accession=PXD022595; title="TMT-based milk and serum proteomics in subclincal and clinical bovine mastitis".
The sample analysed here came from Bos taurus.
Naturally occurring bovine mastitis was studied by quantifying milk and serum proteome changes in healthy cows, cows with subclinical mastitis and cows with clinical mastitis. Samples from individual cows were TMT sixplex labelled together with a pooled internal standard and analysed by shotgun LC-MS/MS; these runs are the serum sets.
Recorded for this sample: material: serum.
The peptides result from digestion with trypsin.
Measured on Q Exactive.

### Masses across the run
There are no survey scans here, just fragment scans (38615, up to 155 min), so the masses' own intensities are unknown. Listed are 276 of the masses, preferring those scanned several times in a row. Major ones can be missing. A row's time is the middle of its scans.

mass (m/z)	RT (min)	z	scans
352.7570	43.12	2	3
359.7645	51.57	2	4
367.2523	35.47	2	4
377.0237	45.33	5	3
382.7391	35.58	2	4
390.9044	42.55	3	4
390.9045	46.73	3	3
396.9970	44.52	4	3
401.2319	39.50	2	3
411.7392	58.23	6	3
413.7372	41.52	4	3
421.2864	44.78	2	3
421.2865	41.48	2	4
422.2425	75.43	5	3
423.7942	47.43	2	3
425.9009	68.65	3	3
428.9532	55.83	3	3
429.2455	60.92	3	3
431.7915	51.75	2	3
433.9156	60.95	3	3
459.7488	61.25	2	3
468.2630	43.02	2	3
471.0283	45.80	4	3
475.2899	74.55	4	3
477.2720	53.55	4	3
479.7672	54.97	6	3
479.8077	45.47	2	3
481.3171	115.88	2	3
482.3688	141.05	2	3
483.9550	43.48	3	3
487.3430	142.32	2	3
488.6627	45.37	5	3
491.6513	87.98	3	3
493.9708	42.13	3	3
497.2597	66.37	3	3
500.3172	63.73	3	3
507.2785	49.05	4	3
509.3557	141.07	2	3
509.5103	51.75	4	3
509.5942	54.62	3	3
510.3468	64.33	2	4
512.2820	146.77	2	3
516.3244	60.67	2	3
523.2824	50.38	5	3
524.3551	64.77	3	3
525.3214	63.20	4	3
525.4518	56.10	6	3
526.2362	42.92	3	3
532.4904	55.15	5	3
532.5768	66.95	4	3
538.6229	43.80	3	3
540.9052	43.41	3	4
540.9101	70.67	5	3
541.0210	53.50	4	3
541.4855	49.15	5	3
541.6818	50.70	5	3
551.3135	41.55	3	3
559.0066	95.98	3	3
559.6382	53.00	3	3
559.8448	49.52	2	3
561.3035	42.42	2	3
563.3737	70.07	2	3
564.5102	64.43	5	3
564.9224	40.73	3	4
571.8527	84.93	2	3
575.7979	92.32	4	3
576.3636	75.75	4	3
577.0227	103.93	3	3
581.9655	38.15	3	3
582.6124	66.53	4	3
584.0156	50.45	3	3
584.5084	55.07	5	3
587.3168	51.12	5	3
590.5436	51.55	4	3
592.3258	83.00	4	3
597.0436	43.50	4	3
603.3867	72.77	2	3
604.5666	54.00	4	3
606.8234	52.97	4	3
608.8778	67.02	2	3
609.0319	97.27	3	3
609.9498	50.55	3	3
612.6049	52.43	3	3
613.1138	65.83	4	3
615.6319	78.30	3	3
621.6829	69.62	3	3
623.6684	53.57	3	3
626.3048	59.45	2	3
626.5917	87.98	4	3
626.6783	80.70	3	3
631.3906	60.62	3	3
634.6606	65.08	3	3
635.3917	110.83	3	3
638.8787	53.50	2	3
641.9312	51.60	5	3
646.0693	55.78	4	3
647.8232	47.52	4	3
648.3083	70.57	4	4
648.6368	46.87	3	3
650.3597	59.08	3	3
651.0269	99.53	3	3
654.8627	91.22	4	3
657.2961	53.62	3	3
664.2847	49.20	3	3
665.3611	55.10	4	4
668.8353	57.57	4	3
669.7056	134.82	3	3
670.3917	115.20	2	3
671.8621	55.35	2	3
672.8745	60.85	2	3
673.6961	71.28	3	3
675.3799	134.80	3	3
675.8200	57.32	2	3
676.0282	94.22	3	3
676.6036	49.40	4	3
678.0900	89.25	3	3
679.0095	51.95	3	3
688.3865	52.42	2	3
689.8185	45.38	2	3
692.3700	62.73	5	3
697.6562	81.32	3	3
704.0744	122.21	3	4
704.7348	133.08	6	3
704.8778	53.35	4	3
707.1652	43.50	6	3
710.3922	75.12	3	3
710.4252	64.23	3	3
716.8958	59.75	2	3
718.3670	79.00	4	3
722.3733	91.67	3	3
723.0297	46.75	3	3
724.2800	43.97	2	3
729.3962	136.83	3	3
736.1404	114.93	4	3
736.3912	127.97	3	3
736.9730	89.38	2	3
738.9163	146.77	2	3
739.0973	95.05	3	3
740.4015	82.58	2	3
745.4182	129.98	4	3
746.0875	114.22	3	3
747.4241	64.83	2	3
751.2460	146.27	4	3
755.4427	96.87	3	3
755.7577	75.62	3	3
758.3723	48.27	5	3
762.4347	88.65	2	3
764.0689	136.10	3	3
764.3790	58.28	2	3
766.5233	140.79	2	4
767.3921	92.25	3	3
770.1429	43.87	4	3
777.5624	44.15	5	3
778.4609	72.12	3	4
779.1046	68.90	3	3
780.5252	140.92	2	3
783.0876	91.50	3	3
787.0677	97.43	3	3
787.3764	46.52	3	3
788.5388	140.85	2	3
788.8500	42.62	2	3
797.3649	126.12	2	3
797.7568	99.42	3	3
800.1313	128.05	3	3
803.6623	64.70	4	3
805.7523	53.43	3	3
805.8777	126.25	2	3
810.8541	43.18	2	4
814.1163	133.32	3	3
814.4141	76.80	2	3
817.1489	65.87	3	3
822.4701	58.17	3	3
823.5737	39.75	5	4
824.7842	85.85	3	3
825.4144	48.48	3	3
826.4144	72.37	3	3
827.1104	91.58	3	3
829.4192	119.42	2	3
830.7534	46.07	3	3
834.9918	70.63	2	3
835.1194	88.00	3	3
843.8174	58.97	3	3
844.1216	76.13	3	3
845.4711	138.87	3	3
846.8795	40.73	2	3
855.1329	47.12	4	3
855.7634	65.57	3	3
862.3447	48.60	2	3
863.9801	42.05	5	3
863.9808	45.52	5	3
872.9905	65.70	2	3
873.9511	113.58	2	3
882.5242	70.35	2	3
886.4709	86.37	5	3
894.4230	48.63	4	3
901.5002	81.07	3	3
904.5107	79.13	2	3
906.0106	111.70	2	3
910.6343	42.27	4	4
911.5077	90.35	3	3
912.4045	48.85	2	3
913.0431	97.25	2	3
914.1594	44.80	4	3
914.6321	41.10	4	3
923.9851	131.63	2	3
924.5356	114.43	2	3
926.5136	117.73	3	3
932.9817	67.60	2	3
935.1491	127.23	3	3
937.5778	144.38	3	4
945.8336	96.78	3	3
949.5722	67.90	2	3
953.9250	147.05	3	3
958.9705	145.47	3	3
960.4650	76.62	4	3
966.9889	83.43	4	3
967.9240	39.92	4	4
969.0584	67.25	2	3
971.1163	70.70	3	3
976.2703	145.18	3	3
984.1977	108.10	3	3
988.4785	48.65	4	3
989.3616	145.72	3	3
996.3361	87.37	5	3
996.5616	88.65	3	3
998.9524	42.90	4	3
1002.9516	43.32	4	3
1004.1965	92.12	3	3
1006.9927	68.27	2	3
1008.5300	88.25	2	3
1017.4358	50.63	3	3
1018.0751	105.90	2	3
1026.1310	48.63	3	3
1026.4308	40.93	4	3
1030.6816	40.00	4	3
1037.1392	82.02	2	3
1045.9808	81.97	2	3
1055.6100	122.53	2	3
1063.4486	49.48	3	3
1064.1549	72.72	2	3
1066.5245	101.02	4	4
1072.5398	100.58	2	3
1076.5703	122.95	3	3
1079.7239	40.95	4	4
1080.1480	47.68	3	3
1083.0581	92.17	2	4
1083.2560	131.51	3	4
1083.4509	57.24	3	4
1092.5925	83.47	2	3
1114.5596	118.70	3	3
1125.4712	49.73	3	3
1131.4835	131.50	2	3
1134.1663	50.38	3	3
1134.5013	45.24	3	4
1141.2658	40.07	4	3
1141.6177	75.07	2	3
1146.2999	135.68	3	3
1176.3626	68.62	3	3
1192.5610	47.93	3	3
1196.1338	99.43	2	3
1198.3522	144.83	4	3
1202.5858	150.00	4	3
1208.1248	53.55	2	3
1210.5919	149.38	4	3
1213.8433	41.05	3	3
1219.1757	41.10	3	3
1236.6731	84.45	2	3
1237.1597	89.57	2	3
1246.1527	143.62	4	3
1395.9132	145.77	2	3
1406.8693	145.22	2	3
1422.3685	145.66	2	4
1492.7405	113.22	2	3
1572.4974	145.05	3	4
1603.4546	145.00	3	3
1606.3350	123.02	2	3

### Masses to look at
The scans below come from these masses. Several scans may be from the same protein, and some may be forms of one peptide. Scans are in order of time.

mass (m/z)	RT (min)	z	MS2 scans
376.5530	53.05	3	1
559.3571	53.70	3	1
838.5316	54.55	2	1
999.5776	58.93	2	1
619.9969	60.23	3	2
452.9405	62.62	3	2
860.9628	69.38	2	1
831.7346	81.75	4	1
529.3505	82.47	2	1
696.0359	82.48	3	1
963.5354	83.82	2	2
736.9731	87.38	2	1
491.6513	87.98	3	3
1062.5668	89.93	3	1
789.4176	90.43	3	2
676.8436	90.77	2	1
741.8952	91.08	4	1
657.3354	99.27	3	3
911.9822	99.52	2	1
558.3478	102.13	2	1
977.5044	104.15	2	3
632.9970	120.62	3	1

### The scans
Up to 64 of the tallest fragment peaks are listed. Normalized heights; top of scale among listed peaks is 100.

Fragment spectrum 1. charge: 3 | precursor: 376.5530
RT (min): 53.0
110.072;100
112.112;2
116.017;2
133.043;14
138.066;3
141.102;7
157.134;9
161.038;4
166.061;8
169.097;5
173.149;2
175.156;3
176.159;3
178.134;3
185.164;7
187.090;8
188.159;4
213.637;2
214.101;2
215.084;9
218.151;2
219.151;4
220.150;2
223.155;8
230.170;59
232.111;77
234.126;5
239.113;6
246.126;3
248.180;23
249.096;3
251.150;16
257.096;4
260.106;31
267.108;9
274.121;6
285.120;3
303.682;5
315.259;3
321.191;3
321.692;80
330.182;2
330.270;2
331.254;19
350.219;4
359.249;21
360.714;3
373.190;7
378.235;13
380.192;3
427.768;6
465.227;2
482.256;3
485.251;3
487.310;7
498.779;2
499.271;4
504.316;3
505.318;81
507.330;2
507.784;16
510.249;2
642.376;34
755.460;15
Peaks accounted for: y2 (505.318), y3 (642.376), y3 2+ (321.692), y4 (755.460), y4 2+ (378.235), y5 2+ (427.768), y6 2+ (507.784), b2 (274.121), b3 (373.190), y1-NH3 (359.249), y2-H2O (487.310), y6-H2O 2+ (498.779), y6-NH3 2+ (499.271), a2 (246.126), internal-LH-CO (223.155), internal-C[Carbamidomethyl]V-CO (232.111), internal-HE-CO (239.113), internal-HE-H2O (249.096), internal-LH (251.150), internal-C[Carbamidomethyl]V (260.106), internal-HE (267.108), internal-VLH (350.219), internal-LHE (380.192), internal-C[Carbamidomethyl]VLH (510.249), imm H (110.072), imm C(cam) (133.043), intact tag (230.170)
Peptide call: LC[Carbamidomethyl]VLHEK[TMT6plex] - 0.98

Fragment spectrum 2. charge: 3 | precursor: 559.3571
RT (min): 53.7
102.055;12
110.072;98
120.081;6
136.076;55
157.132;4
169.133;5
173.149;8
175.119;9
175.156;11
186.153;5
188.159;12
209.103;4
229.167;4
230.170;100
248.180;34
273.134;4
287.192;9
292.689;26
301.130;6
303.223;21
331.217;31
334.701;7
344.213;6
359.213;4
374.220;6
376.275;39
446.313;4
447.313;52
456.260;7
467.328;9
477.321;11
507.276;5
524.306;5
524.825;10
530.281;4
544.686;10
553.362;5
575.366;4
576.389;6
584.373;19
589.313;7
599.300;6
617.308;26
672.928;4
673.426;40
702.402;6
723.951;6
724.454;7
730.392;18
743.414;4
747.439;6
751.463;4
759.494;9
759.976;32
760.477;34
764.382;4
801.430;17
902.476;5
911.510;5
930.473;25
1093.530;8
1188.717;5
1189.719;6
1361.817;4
Peaks accounted for: y1 (376.275), y2 (477.321), y3 (576.389), y4 2+ (467.328), y6 2+ (575.366), y8 2+ (673.426), b1 (331.217), b5 (743.414), a1 (303.223), imm E (102.055), intact tag (230.170)
Peptide call: [TMT6plex]-TPVSEK[TMT6plex]VTK[TMT6plex] - 0.99
Looks chimeric with: [TMT6plex]-EGGGSLAEYHAK[TMT6plex] (3+), giving y2 (447.313), y3 (584.373), b5 (617.308), b6 (730.392), y4 (747.439), b7 (801.430), b8 (930.473), b9 (1093.530)

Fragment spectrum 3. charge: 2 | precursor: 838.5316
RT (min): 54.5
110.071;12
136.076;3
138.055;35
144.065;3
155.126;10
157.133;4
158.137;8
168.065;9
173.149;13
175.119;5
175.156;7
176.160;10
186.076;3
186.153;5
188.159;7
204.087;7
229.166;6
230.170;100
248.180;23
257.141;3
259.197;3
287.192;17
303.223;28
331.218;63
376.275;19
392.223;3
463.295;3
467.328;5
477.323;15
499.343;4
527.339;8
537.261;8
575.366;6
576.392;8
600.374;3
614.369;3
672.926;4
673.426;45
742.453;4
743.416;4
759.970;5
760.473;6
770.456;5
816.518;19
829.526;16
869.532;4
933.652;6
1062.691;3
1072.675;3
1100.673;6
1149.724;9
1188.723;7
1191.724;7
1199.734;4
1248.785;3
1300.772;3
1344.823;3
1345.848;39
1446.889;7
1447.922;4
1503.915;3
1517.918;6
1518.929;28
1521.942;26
Same neutral mass as scan 2, at another charge. Recurring here: that scan's b1, b5, y1, y2, y3, y4 2+, y6 2+ and y8 2+.
Peaks accounted for: y1 (376.275), y2 (477.323), y3 (576.392), y4 (933.652), y4 2+ (467.328), y5 (1062.691), y6 (1149.724), y6 2+ (575.366), y7 (1248.785), y8 (1345.848), y8 2+ (673.426), b1 (331.218), b3 (527.339), b4 (614.369), b5 (743.416), b6 (1100.673), b7 (1199.734), b7 2+ (600.374), a1 (303.223), a3 (499.343), a6 (1072.675), parent-H2O 2+ (829.526), internal-PVSEK[TMT6plex] (770.456), internal-PVSEK[TMT6plex]V (869.532), intact tag (230.170)
Peptide call: [TMT6plex]-TPVSEK[TMT6plex]VTK[TMT6plex] - 0.99

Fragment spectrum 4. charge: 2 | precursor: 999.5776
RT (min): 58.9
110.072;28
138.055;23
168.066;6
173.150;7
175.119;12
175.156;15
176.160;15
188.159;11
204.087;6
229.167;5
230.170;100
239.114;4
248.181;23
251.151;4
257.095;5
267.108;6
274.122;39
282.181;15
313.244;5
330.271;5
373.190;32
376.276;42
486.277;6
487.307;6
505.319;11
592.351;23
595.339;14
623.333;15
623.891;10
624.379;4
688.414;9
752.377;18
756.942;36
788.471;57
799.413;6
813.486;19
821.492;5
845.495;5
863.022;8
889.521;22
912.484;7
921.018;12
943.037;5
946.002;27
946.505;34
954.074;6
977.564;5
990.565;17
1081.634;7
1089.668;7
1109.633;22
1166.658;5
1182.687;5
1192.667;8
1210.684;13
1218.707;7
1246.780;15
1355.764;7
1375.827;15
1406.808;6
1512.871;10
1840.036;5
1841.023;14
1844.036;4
Relative to scan 1, this peptide measures about 870.50 Da heavier. Recurring here: scan 1's b2, b3 and y2. Moved by the same mass, divided by the ion's charge: that scan's y3 to 1512.871 (y9 here), y3 2+ to 756.942 (y9 2+ here), y4 2+ to 813.486 (y10 2+ here), y5 2+ to 863.022 (y11 2+ here), y6 2+ to 943.037 (y12 2+ here).
Peaks accounted for: y1 (376.276), y2 (505.319), y3 (592.351), y5 (788.471), y6 (889.521), y7 (1246.780), y7 2+ (623.891), y8 (1375.827), y8 2+ (688.414), y9 (1512.871), y9 2+ (756.942), y10 2+ (813.486), y11 2+ (863.022), y12 2+ (943.037), b2 (274.122), b3 (373.190), b4 (486.277), b5 (623.333), b6 (752.377), b7 (1109.633), b8 (1210.684), b10 (1406.808), y2-H2O (487.307), b8-H2O (1192.667), a5 (595.339), a7 (1081.634), a8 (1182.687), parent-H2O 2+ (990.565), internal-HE-CO (239.114), internal-LH (251.151), internal-HE (267.108), imm H (110.072), intact tag (230.170)
Peptide call: LC[Carbamidomethyl]VLHEK[TMT6plex]TPVSEK[TMT6plex] - 0.99

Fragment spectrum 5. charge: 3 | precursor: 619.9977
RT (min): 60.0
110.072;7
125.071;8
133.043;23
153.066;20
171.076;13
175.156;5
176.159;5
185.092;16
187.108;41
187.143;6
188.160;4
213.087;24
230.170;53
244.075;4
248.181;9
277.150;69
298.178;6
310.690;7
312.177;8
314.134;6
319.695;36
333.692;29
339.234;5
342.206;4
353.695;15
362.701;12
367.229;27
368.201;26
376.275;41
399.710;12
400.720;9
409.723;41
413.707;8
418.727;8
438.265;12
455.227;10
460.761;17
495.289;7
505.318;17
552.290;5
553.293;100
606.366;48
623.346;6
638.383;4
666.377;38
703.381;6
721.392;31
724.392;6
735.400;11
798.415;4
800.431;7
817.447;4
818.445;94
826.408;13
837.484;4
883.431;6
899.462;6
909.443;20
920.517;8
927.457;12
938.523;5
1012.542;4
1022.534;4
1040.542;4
Peaks accounted for: y1 (376.275), y2 (505.318), y3 (606.366), y4 (721.392), y5 (818.445), y5 2+ (409.723), b1 (367.229), b2 (438.265), b3 (553.293), b3 2+ (277.150), b4 (666.377), b4 2+ (333.692), b5 (826.408), b5 2+ (413.707), b6 (927.457), b7 (1040.542), y4-H2O (703.381), y5-H2O (800.431), y5-H2O 2+ (400.720), b6-H2O (909.443), b6-H2O 2+ (455.227), b7-H2O (1022.534), a1 (339.234), a4 (638.383), a5 (798.415), a6 (899.462), a7 (1012.542), internal-PD-CO (185.092), internal-PD (213.087), internal-PDT (314.134), imm H (110.072), imm C(cam) (133.043), intact tag (230.170)
Peptide call: [TMT6plex]-HADIC[Carbamidomethyl]TLPDTEK[TMT6plex] - 0.99

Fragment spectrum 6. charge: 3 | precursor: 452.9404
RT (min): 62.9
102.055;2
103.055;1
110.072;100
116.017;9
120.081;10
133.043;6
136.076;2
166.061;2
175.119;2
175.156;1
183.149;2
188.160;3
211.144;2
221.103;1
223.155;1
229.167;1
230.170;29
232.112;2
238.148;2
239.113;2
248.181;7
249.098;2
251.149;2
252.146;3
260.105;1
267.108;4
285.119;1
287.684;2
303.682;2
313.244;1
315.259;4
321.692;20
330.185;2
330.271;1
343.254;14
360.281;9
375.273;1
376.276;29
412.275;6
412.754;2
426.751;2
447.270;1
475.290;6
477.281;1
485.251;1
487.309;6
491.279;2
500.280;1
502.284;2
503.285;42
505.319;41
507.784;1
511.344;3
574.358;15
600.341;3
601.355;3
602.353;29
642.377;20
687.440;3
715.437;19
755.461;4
Compared with scan 1, the neutral mass is about 229.16 Da heavier. Recurring here: that scan's y2, y3, y3 2+, y4 and y6 2+. Shifted by that mass: that scan's b2 to 503.285, b3 to 602.353.
Peaks accounted for: y1 (376.276), y2 (505.319), y3 (642.377), y3 2+ (321.692), y4 (755.461), y6 2+ (507.784), b1 (343.254), b2 (503.285), b3 (602.353), b4 (715.437), b5 2+ (426.751), y2-H2O (487.309), a1 (315.259), a2 (475.290), a3 (574.358), a4 (687.440), internal-LH-CO (223.155), internal-C[Carbamidomethyl]V-CO (232.112), internal-HE-CO (239.113), internal-HE-H2O (249.098), internal-LH (251.149), internal-C[Carbamidomethyl]V (260.105), internal-HE (267.108), imm E (102.055), imm H (110.072), imm C(cam) (133.043), intact tag (230.170)
Peptide call: [TMT6plex]-LC[Carbamidomethyl]VLHEK[TMT6plex] - 0.99

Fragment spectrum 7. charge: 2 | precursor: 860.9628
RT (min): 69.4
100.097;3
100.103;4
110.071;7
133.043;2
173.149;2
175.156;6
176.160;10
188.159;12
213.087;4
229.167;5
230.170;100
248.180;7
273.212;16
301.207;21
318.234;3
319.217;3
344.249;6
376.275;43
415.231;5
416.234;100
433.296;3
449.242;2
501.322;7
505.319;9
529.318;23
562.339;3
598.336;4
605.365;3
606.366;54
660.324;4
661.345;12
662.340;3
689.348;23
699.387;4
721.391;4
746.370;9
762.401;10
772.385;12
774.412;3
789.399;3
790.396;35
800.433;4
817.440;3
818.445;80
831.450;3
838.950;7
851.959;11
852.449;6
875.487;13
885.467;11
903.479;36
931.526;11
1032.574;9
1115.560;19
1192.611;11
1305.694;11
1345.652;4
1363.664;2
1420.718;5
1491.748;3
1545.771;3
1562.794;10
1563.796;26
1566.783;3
Relative to scan 5, the neutral mass is about 137.06 Da lighter. Recurring here: that scan's y1, y2, y3, y4 and y5. Shifted by that mass: scan 5's b2 to 301.207 (b1 here), b3 to 416.234 (b2 here), b4 to 529.318 (b3 here), b5 to 689.348 (b4 here), b6 to 790.396 (b5 here).
Peaks accounted for: y1 (376.275), y2 (505.319), y3 (606.366), y4 (721.391), y5 (818.445), y6 (931.526), y7 (1032.574), y8 (1192.611), y9 (1305.694), y10 (1420.718), b1 (301.207), b2 (416.234), b3 (529.318), b4 (689.348), b5 (790.396), b6 (903.479), b8 (1115.560), b10 (1345.652), y5-H2O (800.433), b5-H2O (772.385), b6-H2O (885.467), a1 (273.212), a3 (501.322), a5 (762.401), a6 (875.487), parent-H2O 2+ (851.959), parent-NH3 2+ (852.449), internal-PD (213.087), imm C(cam) (133.043), intact tag (230.170)
Peptide call: [TMT6plex]-ADIC[Carbamidomethyl]TLPDTEK[TMT6plex] - 0.99

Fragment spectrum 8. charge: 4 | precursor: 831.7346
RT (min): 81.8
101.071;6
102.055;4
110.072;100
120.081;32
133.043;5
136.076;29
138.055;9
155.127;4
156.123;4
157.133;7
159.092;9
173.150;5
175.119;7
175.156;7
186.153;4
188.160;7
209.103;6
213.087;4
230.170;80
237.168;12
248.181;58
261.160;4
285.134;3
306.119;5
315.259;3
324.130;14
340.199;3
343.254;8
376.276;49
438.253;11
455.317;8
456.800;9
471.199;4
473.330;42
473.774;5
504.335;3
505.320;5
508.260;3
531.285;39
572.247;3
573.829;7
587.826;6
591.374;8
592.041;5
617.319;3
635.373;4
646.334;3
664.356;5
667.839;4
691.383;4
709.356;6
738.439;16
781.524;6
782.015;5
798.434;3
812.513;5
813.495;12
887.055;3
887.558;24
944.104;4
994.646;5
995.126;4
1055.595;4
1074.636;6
Peaks accounted for: y1 (376.276), y7 2+ (781.524), y9 2+ (887.558), y9 3+ (592.041), y10 2+ (944.104), y12 2+ (1074.636), b1 (343.254), b3 (591.374), b4 (738.439), b5 2+ (438.253), b6 2+ (473.774), b7 2+ (531.285), b8 2+ (587.826), b9 2+ (667.839), b10-H2O 2+ (709.356), a1 (315.259), internal-HA (209.103), internal-PD (213.087), internal-FH (285.134), internal-HAD (324.130), internal-FHAD (471.199), imm Q (101.071), imm E (102.055), imm H (110.072), imm F (120.081), imm C(cam) (133.043), intact tag (230.170)
Peptide call: [TMT6plex]-LFTFHADIC[Carbamidomethyl]TLPDTEK[TMT6plex]QIK[TMT6plex]K[TMT6plex] picked at isotope +2 - 0.99

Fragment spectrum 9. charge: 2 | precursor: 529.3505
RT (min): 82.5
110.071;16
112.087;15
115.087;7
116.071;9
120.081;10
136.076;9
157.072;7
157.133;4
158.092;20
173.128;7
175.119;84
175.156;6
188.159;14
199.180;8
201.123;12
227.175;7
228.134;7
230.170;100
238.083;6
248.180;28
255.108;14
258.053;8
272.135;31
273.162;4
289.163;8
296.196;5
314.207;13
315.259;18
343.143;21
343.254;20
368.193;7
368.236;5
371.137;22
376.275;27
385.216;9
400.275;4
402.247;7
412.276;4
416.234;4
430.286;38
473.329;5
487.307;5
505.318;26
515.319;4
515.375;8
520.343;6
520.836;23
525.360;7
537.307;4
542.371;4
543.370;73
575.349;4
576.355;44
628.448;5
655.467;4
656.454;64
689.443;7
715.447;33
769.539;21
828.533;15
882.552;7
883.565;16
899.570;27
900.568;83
Peaks accounted for: y1 (175.119), y2 (289.163), y3 (402.247), y6 (715.447), b1 (343.254), b2 (430.286), b3 (543.370), b4 (656.454), b5 (769.539), y1-NH3 (158.092), y2-NH3 (272.135), y3-NH3 (385.216), b2-H2O (412.276), b3-H2O (525.360), a1 (315.259), a3 (515.375), parent-H2O 2+ (520.343), parent-NH3 2+ (520.836), internal-SL-CO (173.128), internal-LI-CO (199.180), internal-SL (201.123), internal-LI (227.175), internal-LN (228.134), internal-SLI-H2O (296.196), internal-SLI (314.207), imm R-NH3 (112.087), intact tag (230.170)
Peptide call: [TMT6plex]-LSLILNR - 0.99

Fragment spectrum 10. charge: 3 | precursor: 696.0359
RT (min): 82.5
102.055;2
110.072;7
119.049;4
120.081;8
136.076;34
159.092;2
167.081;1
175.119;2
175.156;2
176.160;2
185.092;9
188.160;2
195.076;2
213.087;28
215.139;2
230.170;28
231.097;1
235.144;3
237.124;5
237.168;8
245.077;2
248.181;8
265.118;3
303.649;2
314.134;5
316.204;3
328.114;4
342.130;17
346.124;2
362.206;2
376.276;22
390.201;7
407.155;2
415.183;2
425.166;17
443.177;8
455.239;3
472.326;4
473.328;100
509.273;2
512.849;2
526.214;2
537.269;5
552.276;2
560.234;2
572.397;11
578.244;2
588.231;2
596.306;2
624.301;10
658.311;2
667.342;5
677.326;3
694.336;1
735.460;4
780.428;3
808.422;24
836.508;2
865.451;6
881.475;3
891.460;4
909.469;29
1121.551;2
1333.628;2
Peaks accounted for: y1 (376.276), y2 (473.328), y2 2+ (237.168), y3 (572.397), y4 (735.460), y5 (836.508), b1 (390.201), b2 (537.269), b3 (624.301), b5 (808.422), b6 (909.469), b8 (1121.551), b4-H2O (677.326), b6-H2O (891.460), b10-H2O (1333.628), a1 (362.206), a2 (509.273), a3 (596.306), a5 (780.428), a6 (881.475), internal-PD-CO (185.092), internal-PD (213.087), internal-LT (215.139), internal-ET (231.097), internal-TY-CO (237.124), internal-DE (245.077), internal-TY (265.118), internal-TPD (314.134), internal-DET-H2O (328.114), internal-PDE (342.130), internal-DET (346.124), internal-TPDE (443.177), imm E (102.055), imm F (120.081), imm Y (136.076), intact tag (230.170)
Peptide call: [TMT6plex]-C[Carbamidomethyl]FSALTPDETYVPK[TMT6plex] - 0.99

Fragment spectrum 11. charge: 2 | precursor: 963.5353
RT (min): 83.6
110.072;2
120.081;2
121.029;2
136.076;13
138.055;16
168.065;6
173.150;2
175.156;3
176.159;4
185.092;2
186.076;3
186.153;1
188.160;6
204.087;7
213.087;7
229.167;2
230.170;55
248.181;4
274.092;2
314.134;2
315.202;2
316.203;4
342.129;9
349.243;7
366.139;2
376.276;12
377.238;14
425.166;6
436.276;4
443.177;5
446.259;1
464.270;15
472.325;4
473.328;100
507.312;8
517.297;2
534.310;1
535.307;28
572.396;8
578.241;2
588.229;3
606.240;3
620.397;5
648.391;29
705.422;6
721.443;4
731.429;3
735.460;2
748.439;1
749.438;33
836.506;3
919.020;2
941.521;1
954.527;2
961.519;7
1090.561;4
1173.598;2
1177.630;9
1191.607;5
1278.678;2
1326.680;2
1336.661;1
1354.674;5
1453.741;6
Against scan 10, the neutral mass is about 160.03 Da lighter. Shared peaks include scan 10's y1, y2, y3, y4 and y5. Shifted by that mass: that scan's b2 to 377.238 (b1 here), b3 to 464.270 (b2 here), b5 to 648.391 (b4 here), b6 to 749.438 (b5 here), b8 to 961.519 (b7 here).
Peaks accounted for: y1 (376.276), y2 (473.328), y3 (572.396), y4 (735.460), y5 (836.506), y8 (1177.630), y9 (1278.678), b1 (377.238), b2 (464.270), b3 (535.307), b4 (648.391), b5 (749.438), b7 (961.519), b8 (1090.561), b9 (1191.607), b10 (1354.674), b11 (1453.741), b2-H2O (446.259), b3-H2O (517.297), b5-H2O (731.429), b9-H2O (1173.598), b10-H2O (1336.661), a1 (349.243), a2 (436.276), a3 (507.312), a4 (620.397), a5 (721.443), a10 (1326.680), parent-H2O 2+ (954.527), internal-PD-CO (185.092), internal-PD (213.087), internal-TPD (314.134), internal-PDE (342.129), internal-TPDE (443.177), internal-PDETY (606.240), imm F (120.081), imm Y (136.076), intact tag (230.170)
Peptide call: [TMT6plex]-FSALTPDETYVPK[TMT6plex] - 0.99

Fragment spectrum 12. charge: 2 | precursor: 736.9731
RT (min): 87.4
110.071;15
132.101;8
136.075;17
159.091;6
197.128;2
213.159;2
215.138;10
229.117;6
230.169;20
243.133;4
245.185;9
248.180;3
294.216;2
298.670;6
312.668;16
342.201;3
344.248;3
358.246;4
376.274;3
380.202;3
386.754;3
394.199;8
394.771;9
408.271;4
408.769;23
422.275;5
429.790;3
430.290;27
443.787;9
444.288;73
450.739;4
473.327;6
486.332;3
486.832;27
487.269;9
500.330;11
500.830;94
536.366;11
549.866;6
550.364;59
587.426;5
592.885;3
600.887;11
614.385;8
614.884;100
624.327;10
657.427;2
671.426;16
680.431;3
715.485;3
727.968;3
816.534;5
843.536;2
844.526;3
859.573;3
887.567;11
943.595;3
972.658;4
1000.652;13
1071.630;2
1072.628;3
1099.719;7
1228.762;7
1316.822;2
Peaks accounted for: y1 (132.101), y2 (245.185), b1 (587.426), b2 (715.485), b3 (816.534), b4 (887.567), b4 2+ (444.288), b5 (1000.652), b5 2+ (500.830), b6 (1099.719), b6 2+ (550.364), b7 (1228.762), b7 2+ (614.884), b8 2+ (671.426), a4 (859.573), a5 (972.658), parent-H2O 2+ (727.968), internal-LV (213.159), internal-EL-CO (215.138), internal-VE (229.117), internal-EL (243.133), internal-LVE (342.201), intact tag (230.169)
Peptide call: [TMT6plex]-K[TMT6plex]QTALVELL - 0.99

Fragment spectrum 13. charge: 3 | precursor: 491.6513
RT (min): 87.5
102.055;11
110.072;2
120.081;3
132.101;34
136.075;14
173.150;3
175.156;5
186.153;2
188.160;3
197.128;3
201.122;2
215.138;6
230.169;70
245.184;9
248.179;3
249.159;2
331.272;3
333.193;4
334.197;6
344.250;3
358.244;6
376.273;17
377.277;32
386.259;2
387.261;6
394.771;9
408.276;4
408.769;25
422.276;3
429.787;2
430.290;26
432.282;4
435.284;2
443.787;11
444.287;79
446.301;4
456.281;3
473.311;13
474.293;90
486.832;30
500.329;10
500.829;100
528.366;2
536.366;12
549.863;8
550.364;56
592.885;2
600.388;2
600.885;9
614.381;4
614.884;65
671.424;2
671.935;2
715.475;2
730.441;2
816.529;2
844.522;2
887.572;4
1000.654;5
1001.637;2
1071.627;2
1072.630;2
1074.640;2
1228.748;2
Same neutral mass as scan 12, at another charge and at about the same time. Shared peaks include that scan's b5, b5 2+, b6 2+, b7, b7 2+, b8 2+, y1 and y2.
Peaks accounted for: y1 (132.101), y2 (245.184), b2 (715.475), b2 2+ (358.244), b3 (816.529), b3 2+ (408.769), b4 (887.572), b4 2+ (444.287), b5 (1000.654), b5 2+ (500.829), b6 2+ (550.364), b7 (1228.748), b7 2+ (614.884), b8 2+ (671.424), b4-H2O 2+ (435.284), imm E (102.055), intact tag (230.169)
Peptide call: [TMT6plex]-K[TMT6plex]QTALVELL - 0.99

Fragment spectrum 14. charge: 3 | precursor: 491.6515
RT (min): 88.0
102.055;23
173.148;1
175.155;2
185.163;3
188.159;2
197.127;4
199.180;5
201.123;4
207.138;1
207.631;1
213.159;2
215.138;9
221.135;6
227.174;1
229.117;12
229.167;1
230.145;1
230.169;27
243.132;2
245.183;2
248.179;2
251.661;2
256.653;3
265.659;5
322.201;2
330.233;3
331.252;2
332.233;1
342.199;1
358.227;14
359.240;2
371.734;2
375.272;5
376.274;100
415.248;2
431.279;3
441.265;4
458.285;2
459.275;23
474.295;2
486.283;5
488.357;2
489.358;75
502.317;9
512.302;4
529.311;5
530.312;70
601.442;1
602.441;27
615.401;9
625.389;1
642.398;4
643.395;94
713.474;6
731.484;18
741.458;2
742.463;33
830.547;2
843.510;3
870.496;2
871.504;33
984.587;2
Peaks accounted for: y1 (376.274), y2 (489.358), y2 2+ (245.183), y3 (602.441), y4 (731.484), y5 (830.547), b1 (358.227), b2 (459.275), b3 (530.312), b4 (643.395), b5 (742.463), b6 (871.504), b7 (984.587), y4-H2O (713.474), b2-H2O (441.265), b3-H2O (512.302), b4-H2O (625.389), a1 (330.233), a2 (431.279), a3 (502.317), a4 (615.401), a6 (843.510), internal-LV-CO (185.163), internal-LL-CO (199.180), internal-VE-CO (201.123), internal-LV (213.159), internal-EL-CO (215.138), internal-LL (227.174), internal-VE (229.117), internal-EL (243.132), internal-LVE (342.199), imm E (102.055), intact tag (230.169)
Peptide call: [TMT6plex]-QTALVELLK[TMT6plex] - 0.99

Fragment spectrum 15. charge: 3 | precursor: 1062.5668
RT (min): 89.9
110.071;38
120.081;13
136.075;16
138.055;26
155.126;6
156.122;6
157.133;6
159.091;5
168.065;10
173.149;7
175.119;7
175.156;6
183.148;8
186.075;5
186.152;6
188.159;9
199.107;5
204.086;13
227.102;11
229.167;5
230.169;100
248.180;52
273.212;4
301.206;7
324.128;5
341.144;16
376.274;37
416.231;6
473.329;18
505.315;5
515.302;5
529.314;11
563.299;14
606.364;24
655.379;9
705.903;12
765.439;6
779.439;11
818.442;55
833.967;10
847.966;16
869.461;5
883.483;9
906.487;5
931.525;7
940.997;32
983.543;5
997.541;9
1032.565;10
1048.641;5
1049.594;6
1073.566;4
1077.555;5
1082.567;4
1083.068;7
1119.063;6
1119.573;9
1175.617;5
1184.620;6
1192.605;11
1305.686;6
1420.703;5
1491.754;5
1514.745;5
Relative to scan 5, the neutral mass is about 1327.71 Da heavier. Recurring here: that scan's y1, y2, y3 and y5. Moved by the same mass, divided by the ion's charge: that scan's b3 2+ to 940.997 (b12 2+ here), b4 2+ to 997.541 (b13 2+ here), b5 2+ to 1077.555 (b14 2+ here).
Peaks accounted for: y1 (376.274), y2 (505.315), y3 (606.364), y5 (818.442), y6 (931.525), y7 (1032.565), y8 (1192.605), y9 (1305.686), y10 (1420.703), y11 (1491.754), b1 (301.206), b3 (563.299), b5 (1049.594), b7 2+ (655.379), b8 2+ (705.903), b9 2+ (779.439), b10 2+ (847.966), b11 2+ (883.483), b12 2+ (940.997), b13 2+ (997.541), b14 2+ (1077.555), b16 2+ (1184.620), b15-H2O 2+ (1119.063), b15-NH3 2+ (1119.573), b16-H2O 2+ (1175.617), a1 (273.212), internal-HAD (324.128), imm H (110.071), imm F (120.081), intact tag (230.169)
Peptide call: [TMT6plex]-AFDEK[TMT6plex]LFTFHADIC[Carbamidomethyl]TLPDTEK[TMT6plex] - 0.99

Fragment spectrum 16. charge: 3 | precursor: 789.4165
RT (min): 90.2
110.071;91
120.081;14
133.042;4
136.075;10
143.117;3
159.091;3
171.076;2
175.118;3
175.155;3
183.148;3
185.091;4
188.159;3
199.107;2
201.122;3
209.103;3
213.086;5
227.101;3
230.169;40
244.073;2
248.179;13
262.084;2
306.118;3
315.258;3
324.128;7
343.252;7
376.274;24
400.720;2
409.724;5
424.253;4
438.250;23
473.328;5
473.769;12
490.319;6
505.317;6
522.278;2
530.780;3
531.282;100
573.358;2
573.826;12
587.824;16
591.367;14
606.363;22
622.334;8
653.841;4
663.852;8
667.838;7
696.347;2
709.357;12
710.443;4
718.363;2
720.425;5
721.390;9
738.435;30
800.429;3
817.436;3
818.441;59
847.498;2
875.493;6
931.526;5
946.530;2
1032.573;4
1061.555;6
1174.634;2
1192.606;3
Compared with scan 5, this peptide measures about 508.26 Da heavier. Recurring here: that scan's y1, y2, y3, y4, y5 and y5 2+. Shifted by that mass, divided by the ion's charge: that scan's b1 to 875.493 (b5 here), b2 to 946.530 (b6 here), b3 to 1061.555 (b7 here), b3 2+ to 531.282 (b7 2+ here), b4 to 1174.634 (b8 here).
Peaks accounted for: y1 (376.274), y2 (505.317), y3 (606.363), y4 (721.390), y5 (818.441), y5 2+ (409.724), y6 (931.526), y7 (1032.573), y8 (1192.606), b1 (343.252), b2 (490.319), b3 (591.367), b4 (738.435), b5 (875.493), b5 2+ (438.250), b6 (946.530), b6 2+ (473.769), b7 (1061.555), b7 2+ (531.282), b8 (1174.634), b8 2+ (587.824), b9 2+ (667.838), b10 2+ (718.363), y5-H2O (800.429), y5-H2O 2+ (400.720), b3-H2O (573.358), b4-H2O (720.425), b7-H2O 2+ (522.278), b10-H2O 2+ (709.357), a1 (315.258), a4 (710.443), a5 (847.498), internal-PD-CO (185.091), internal-HA (209.103), internal-PD (213.086), internal-C[Carbamidomethyl]T-H2O (244.073), internal-C[Carbamidomethyl]T (262.084), internal-HAD (324.128), imm H (110.071), imm F (120.081), imm C(cam) (133.042), intact tag (230.169)
Peptide call: [TMT6plex]-LFTFHADIC[Carbamidomethyl]TLPDTEK[TMT6plex] - 0.99

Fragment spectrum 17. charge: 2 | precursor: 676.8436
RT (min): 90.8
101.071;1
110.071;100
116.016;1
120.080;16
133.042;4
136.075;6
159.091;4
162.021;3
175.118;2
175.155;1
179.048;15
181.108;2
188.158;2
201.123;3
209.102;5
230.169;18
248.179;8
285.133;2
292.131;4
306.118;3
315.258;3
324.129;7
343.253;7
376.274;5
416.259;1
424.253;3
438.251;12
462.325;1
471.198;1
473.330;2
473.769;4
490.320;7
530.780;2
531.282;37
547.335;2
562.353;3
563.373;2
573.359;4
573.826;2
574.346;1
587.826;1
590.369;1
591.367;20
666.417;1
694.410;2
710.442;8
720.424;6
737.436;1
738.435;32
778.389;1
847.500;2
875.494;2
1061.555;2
Peaks accounted for: y1 (179.048), y2 (292.131), b1 (343.253), b2 (490.320), b3 (591.367), b4 (738.435), b5 (875.494), b5 2+ (438.251), b6 2+ (473.769), b7 (1061.555), b7 2+ (531.282), b8 2+ (587.826), b3-H2O (573.359), b4-H2O (720.424), a1 (315.258), a2 (462.325), a3 (563.373), a4 (710.442), a5 (847.500), internal-HA-CO (181.108), internal-HA (209.102), internal-FH (285.133), internal-HAD (324.129), internal-FHAD (471.198), imm H (110.071), imm F (120.080), imm C(cam) (133.042), intact tag (230.169)
Peptide call: [TMT6plex]-LFTFHADIC[Carbamidomethyl] - 0.50; else [TMT6plex]-LFTFHADLC[Carbamidomethyl] - 0.50

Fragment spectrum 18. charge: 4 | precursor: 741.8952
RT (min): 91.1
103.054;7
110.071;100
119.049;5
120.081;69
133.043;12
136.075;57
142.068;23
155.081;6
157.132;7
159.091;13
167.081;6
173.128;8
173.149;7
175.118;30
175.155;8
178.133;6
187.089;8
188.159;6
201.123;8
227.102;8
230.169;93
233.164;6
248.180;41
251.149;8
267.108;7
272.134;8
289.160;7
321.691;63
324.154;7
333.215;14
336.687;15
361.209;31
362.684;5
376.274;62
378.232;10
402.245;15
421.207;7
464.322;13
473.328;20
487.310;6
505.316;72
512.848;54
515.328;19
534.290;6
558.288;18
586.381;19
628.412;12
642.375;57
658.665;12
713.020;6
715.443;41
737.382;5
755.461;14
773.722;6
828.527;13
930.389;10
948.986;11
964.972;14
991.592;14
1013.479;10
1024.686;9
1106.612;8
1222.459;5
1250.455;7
Peaks accounted for: y1 (376.274), y2 (505.316), y3 (642.375), y3 2+ (321.691), y4 (755.461), y4 2+ (378.232), b1 (361.209), y2-H2O (487.310), a1 (333.215), imm H (110.071), imm Y (136.075), intact tag (230.169)
Peptide call: [TMT6plex]-MP[Oxidation]CTEDYLSLILNRLCVLHEK[TMT6plex] - 0.45; else [TMT6plex]-M[Oxidation]PCTEDYLSLILNRLCVLHEK[TMT6plex] - 0.25

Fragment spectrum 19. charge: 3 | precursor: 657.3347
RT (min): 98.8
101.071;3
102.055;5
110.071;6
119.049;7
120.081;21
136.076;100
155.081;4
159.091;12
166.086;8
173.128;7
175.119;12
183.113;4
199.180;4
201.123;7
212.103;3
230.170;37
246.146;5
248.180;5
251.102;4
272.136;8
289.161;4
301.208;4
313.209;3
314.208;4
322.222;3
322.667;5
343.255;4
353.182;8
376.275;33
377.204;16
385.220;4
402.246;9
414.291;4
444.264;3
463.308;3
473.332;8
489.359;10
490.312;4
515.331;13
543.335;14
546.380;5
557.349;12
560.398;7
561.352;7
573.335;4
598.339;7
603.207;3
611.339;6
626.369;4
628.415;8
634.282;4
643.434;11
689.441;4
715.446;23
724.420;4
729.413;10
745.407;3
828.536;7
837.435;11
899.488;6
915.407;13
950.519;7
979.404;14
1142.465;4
Against scan 9, the neutral mass is about 912.30 Da heavier. Shared peaks include that scan's y1, y2, y3 and y6.
Peaks accounted for: y1 (175.119), y2 (289.161), y3 (402.246), y4 (515.331), y5 (628.415), y6 (715.446), y7 (828.536), b1 (377.204), b3 (634.282), b6 (979.404), b7 (1142.465), y2-NH3 (272.136), y3-NH3 (385.220), b6-CH4SO (915.407), internal-LSL (314.208), internal-PC[Carbamidomethyl]TED (603.207), imm E (102.055), imm Y (136.076), intact tag (230.170)
Peptide call: [TMT6plex]-M[Oxidation]PC[Carbamidomethyl]TEDYLSLILNR - 0.99
Looks chimeric with: [TMT6plex]-ALEWLGSIDTGGNTGYNPGLK[TMT6plex] (4+), giving y1 (376.275), b2 (414.291), y2 (489.359), b3 (543.335), y3 (546.380), y4 (643.434), b4 (729.413)

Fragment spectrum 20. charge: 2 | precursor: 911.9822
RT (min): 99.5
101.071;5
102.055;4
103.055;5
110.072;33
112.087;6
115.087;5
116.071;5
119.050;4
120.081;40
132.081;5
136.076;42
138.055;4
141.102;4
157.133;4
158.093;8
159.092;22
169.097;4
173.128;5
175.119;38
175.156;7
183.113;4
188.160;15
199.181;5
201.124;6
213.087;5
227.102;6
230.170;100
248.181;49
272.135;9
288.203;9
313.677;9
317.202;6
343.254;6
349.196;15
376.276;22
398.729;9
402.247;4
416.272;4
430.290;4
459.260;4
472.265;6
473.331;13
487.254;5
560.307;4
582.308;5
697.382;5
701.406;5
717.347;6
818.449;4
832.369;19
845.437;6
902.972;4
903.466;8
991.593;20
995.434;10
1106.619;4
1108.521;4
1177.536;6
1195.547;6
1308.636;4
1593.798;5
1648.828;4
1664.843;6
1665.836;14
Against scan 9, this peptide measures about 765.26 Da heavier. Recurring here: that scan's y1 and y3. Moved by the same mass: that scan's b1 to 1108.521 (b7 here), b2 to 1195.547 (b8 here), b3 to 1308.636 (b9 here).
Peaks accounted for: y1 (175.119), y3 (402.247), y8 (991.593), y9 (1106.619), b2 (487.254), b4 (717.347), b5 (832.369), b6 (995.434), b7 (1108.521), b8 (1195.547), b9 (1308.636), b12 (1648.828), y1-NH3 (158.093), y2-NH3 (272.135), b8-H2O (1177.536), a2 (459.260), a3 (560.307), parent-H2O 2+ (902.972), parent-NH3 2+ (903.466), imm E (102.055), imm R-NH3 (112.087), imm Y (136.076), intact tag (230.170)
Peptide call: [TMT6plex]-PC[Carbamidomethyl]TEDYLSLILNR - 0.99

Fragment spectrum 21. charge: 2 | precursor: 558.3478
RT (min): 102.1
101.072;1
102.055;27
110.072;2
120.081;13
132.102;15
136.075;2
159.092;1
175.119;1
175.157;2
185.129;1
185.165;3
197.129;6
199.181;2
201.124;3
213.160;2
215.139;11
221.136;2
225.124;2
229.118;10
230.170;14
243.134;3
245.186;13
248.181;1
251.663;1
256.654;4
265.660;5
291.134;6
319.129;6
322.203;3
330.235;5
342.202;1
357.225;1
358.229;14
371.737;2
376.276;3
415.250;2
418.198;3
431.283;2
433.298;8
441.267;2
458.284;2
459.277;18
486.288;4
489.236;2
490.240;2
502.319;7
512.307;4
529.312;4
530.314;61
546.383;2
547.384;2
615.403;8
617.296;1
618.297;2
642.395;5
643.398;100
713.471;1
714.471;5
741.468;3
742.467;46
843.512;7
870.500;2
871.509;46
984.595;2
Relative to scan 12, the neutral mass is about 357.25 Da lighter. The peaks in common include that scan's y1 and y2. Moved by the same mass: that scan's b2 to 358.229 (b1 here), b3 to 459.277 (b2 here), b4 to 530.314 (b3 here), b5 to 643.398 (b4 here), b6 to 742.467 (b5 here).
Peaks accounted for: y1 (132.102), y2 (245.186), b1 (358.229), b2 (459.277), b3 (530.314), b4 (643.398), b5 (742.467), b6 (871.509), b7 (984.595), b2-H2O (441.267), b3-H2O (512.307), a1 (330.235), a2 (431.283), a3 (502.319), a4 (615.403), a5 (714.471), a6 (843.512), internal-AL (185.129), internal-LV-CO (185.165), internal-VE-CO (201.124), internal-LV (213.160), internal-EL-CO (215.139), internal-EL-H2O (225.124), internal-VE (229.118), internal-EL (243.134), internal-LVE (342.202), imm Q (101.072), imm E (102.055), intact tag (230.170)
Peptide call: [TMT6plex]-QTALVELL - 0.99

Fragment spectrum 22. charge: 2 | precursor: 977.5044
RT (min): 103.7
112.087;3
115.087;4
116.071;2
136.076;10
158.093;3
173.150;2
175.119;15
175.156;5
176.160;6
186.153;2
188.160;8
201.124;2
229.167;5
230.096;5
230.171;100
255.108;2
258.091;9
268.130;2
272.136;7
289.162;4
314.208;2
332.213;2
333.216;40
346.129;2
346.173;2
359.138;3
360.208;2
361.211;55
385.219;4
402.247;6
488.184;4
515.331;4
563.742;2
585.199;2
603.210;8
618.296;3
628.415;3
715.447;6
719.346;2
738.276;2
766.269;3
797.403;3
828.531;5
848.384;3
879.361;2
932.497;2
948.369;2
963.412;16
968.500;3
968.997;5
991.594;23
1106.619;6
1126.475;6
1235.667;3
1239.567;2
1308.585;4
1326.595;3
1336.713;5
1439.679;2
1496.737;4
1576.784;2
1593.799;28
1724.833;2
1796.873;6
Against scan 19, this peptide measures about 15.99 Da lighter. The peaks in common include that scan's y1, y2, y3, y4, y5, y6 and y7. Shifted by that mass: that scan's b1 to 361.211, b3 to 618.296, b6 to 963.412, b7 to 1126.475.
Peaks accounted for: y1 (175.119), y2 (289.162), y3 (402.247), y4 (515.331), y5 (628.415), y6 (715.447), y7 (828.531), y8 (991.594), y9 (1106.619), y10 (1235.667), y11 (1336.713), y12 (1496.737), y13 (1593.799), y13 2+ (797.403), b1 (361.211), b3 (618.296), b4 (719.346), b5 (848.384), b6 (963.412), b7 (1126.475), b8 (1239.567), b9 (1326.595), b10 (1439.679), y1-NH3 (158.093), y2-NH3 (272.136), y3-NH3 (385.219), y13-NH3 (1576.784), b9-H2O (1308.585), a1 (333.216), parent-H2O 2+ (968.500), parent-NH3 2+ (968.997), internal-LS (201.124), internal-PC[Carbamidomethyl]-CO (230.096), internal-PC[Carbamidomethyl] (258.091), internal-LSL (314.208), internal-PC[Carbamidomethyl]T (359.138), internal-PC[Carbamidomethyl]TE (488.184), internal-PC[Carbamidomethyl]TED (603.210), internal-PC[Carbamidomethyl]TEDY (766.269), imm R-NH3 (112.087), imm Y (136.076), intact tag (230.171)
Peptide call: [TMT6plex]-MPC[Carbamidomethyl]TEDYLSLILNR - 0.99

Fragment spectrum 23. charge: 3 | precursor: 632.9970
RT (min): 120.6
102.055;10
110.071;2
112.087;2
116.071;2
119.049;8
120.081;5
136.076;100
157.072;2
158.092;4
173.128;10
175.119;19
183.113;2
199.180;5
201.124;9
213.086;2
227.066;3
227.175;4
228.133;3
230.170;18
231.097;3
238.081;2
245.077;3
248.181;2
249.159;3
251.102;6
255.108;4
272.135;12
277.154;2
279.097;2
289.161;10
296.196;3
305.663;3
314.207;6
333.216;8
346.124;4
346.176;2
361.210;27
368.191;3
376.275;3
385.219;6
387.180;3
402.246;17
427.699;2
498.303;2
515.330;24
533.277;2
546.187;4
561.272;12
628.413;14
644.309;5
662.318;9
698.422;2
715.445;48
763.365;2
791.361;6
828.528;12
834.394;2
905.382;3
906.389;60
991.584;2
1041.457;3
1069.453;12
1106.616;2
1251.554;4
Relative to scan 22, the neutral mass is about 57.03 Da lighter. The peaks in common include that scan's y2, y3, y4, y5, y6, y7, y8 and y9. Moved by the same mass: scan 22's b3 to 561.272, b4 to 662.318, b5 to 791.361, b6 to 906.389, b7 to 1069.453.
Peaks accounted for: y1 (175.119), y2 (289.161), y3 (402.246), y4 (515.330), y5 (628.413), y6 (715.445), y7 (828.528), y8 (991.584), y9 (1106.616), b1 (361.210), b3 (561.272), b4 (662.318), b5 (791.361), b6 (906.389), b7 (1069.453), y1-NH3 (158.092), y2-NH3 (272.135), y3-NH3 (385.219), y4-NH3 (498.303), y6-NH3 (698.422), b4-H2O (644.309), b9-H2O (1251.554), a1 (333.216), a3 (533.277), a5 (763.365), a7 (1041.457), internal-LS-CO (173.128), internal-LS-H2O (183.113), internal-LI-CO (199.180), internal-LS (201.124), internal-TE-H2O (213.086), internal-ED-H2O (227.066), internal-LI (227.175), internal-LN (228.133), internal-TE (231.097), internal-ED (245.077), internal-YL-CO (249.159), internal-DY-CO (251.102), internal-YL (277.154), internal-DY (279.097), internal-LSL-H2O (296.196), internal-LSL (314.207), internal-TED (346.124), internal-PCTED (546.187), imm E (102.055), imm R-NH3 (112.087), imm Y (136.076), intact tag (230.170)
Peptide call: [TMT6plex]-MPCTEDYLSLILNR - 0.99

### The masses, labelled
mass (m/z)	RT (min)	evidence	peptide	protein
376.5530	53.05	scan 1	LC[Carbamidomethyl]VLHEK[TMT6plex]	ALB
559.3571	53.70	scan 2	[TMT6plex]-TPVSEK[TMT6plex]VTK[TMT6plex]	ALB
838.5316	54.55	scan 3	[TMT6plex]-TPVSEK[TMT6plex]VTK[TMT6plex]	ALB
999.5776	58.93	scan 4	LC[Carbamidomethyl]VLHEK[TMT6plex]TPVSEK[TMT6plex]	ALB
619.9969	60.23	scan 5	[TMT6plex]-HADIC[Carbamidomethyl]TLPDTEK[TMT6plex]	ALB
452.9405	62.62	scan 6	[TMT6plex]-LC[Carbamidomethyl]VLHEK[TMT6plex]	ALB
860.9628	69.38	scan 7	[TMT6plex]-ADIC[Carbamidomethyl]TLPDTEK[TMT6plex]	ALB
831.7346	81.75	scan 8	[TMT6plex]-LFTFHADIC[Carbamidomethyl]TLPDTEK[TMT6plex]QIK[TMT6plex]K[TMT6plex] picked at isotope +2	ALB
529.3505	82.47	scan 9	[TMT6plex]-LSLILNR	ALB
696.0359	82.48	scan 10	[TMT6plex]-C[Carbamidomethyl]FSALTPDETYVPK[TMT6plex]	ALB
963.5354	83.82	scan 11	[TMT6plex]-FSALTPDETYVPK[TMT6plex]	ALB
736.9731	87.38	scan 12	[TMT6plex]-K[TMT6plex]QTALVELL	ALB
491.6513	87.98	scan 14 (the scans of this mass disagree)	[TMT6plex]-QTALVELLK[TMT6plex]	ALB
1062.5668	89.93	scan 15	[TMT6plex]-AFDEK[TMT6plex]LFTFHADIC[Carbamidomethyl]TLPDTEK[TMT6plex]	ALB
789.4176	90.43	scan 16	[TMT6plex]-LFTFHADIC[Carbamidomethyl]TLPDTEK[TMT6plex]	ALB
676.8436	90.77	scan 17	[TMT6plex]-LFTFHADIC[Carbamidomethyl] (I or L uncertain)	ALB (or a close relative)
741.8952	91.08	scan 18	[TMT6plex]-MP[Oxidation]CTEDYLSLILNRLCVLHEK[TMT6plex] (only a guess)	ALB, if the peptide is right
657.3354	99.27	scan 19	[TMT6plex]-M[Oxidation]PC[Carbamidomethyl]TEDYLSLILNR	ALB
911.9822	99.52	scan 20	[TMT6plex]-PC[Carbamidomethyl]TEDYLSLILNR	ALB
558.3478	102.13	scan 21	[TMT6plex]-QTALVELL	ALB
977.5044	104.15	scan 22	[TMT6plex]-MPC[Carbamidomethyl]TEDYLSLILNR	ALB
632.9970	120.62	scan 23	[TMT6plex]-MPCTEDYLSLILNR	ALB

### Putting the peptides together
- Scans 1, 2, 3, 4, 5, 6, 7, 8, 9, 10, 11, 12, 13, 14, 15, 16, 17, 19, 20, 21, 22 and 23: 17 peptides of Albumin (ALB, P02769). These scans cover residues 469-498 and 510-557 of its 607 residues. 1 of the peptides could also come from a close relative. Scan 18 may belong here too.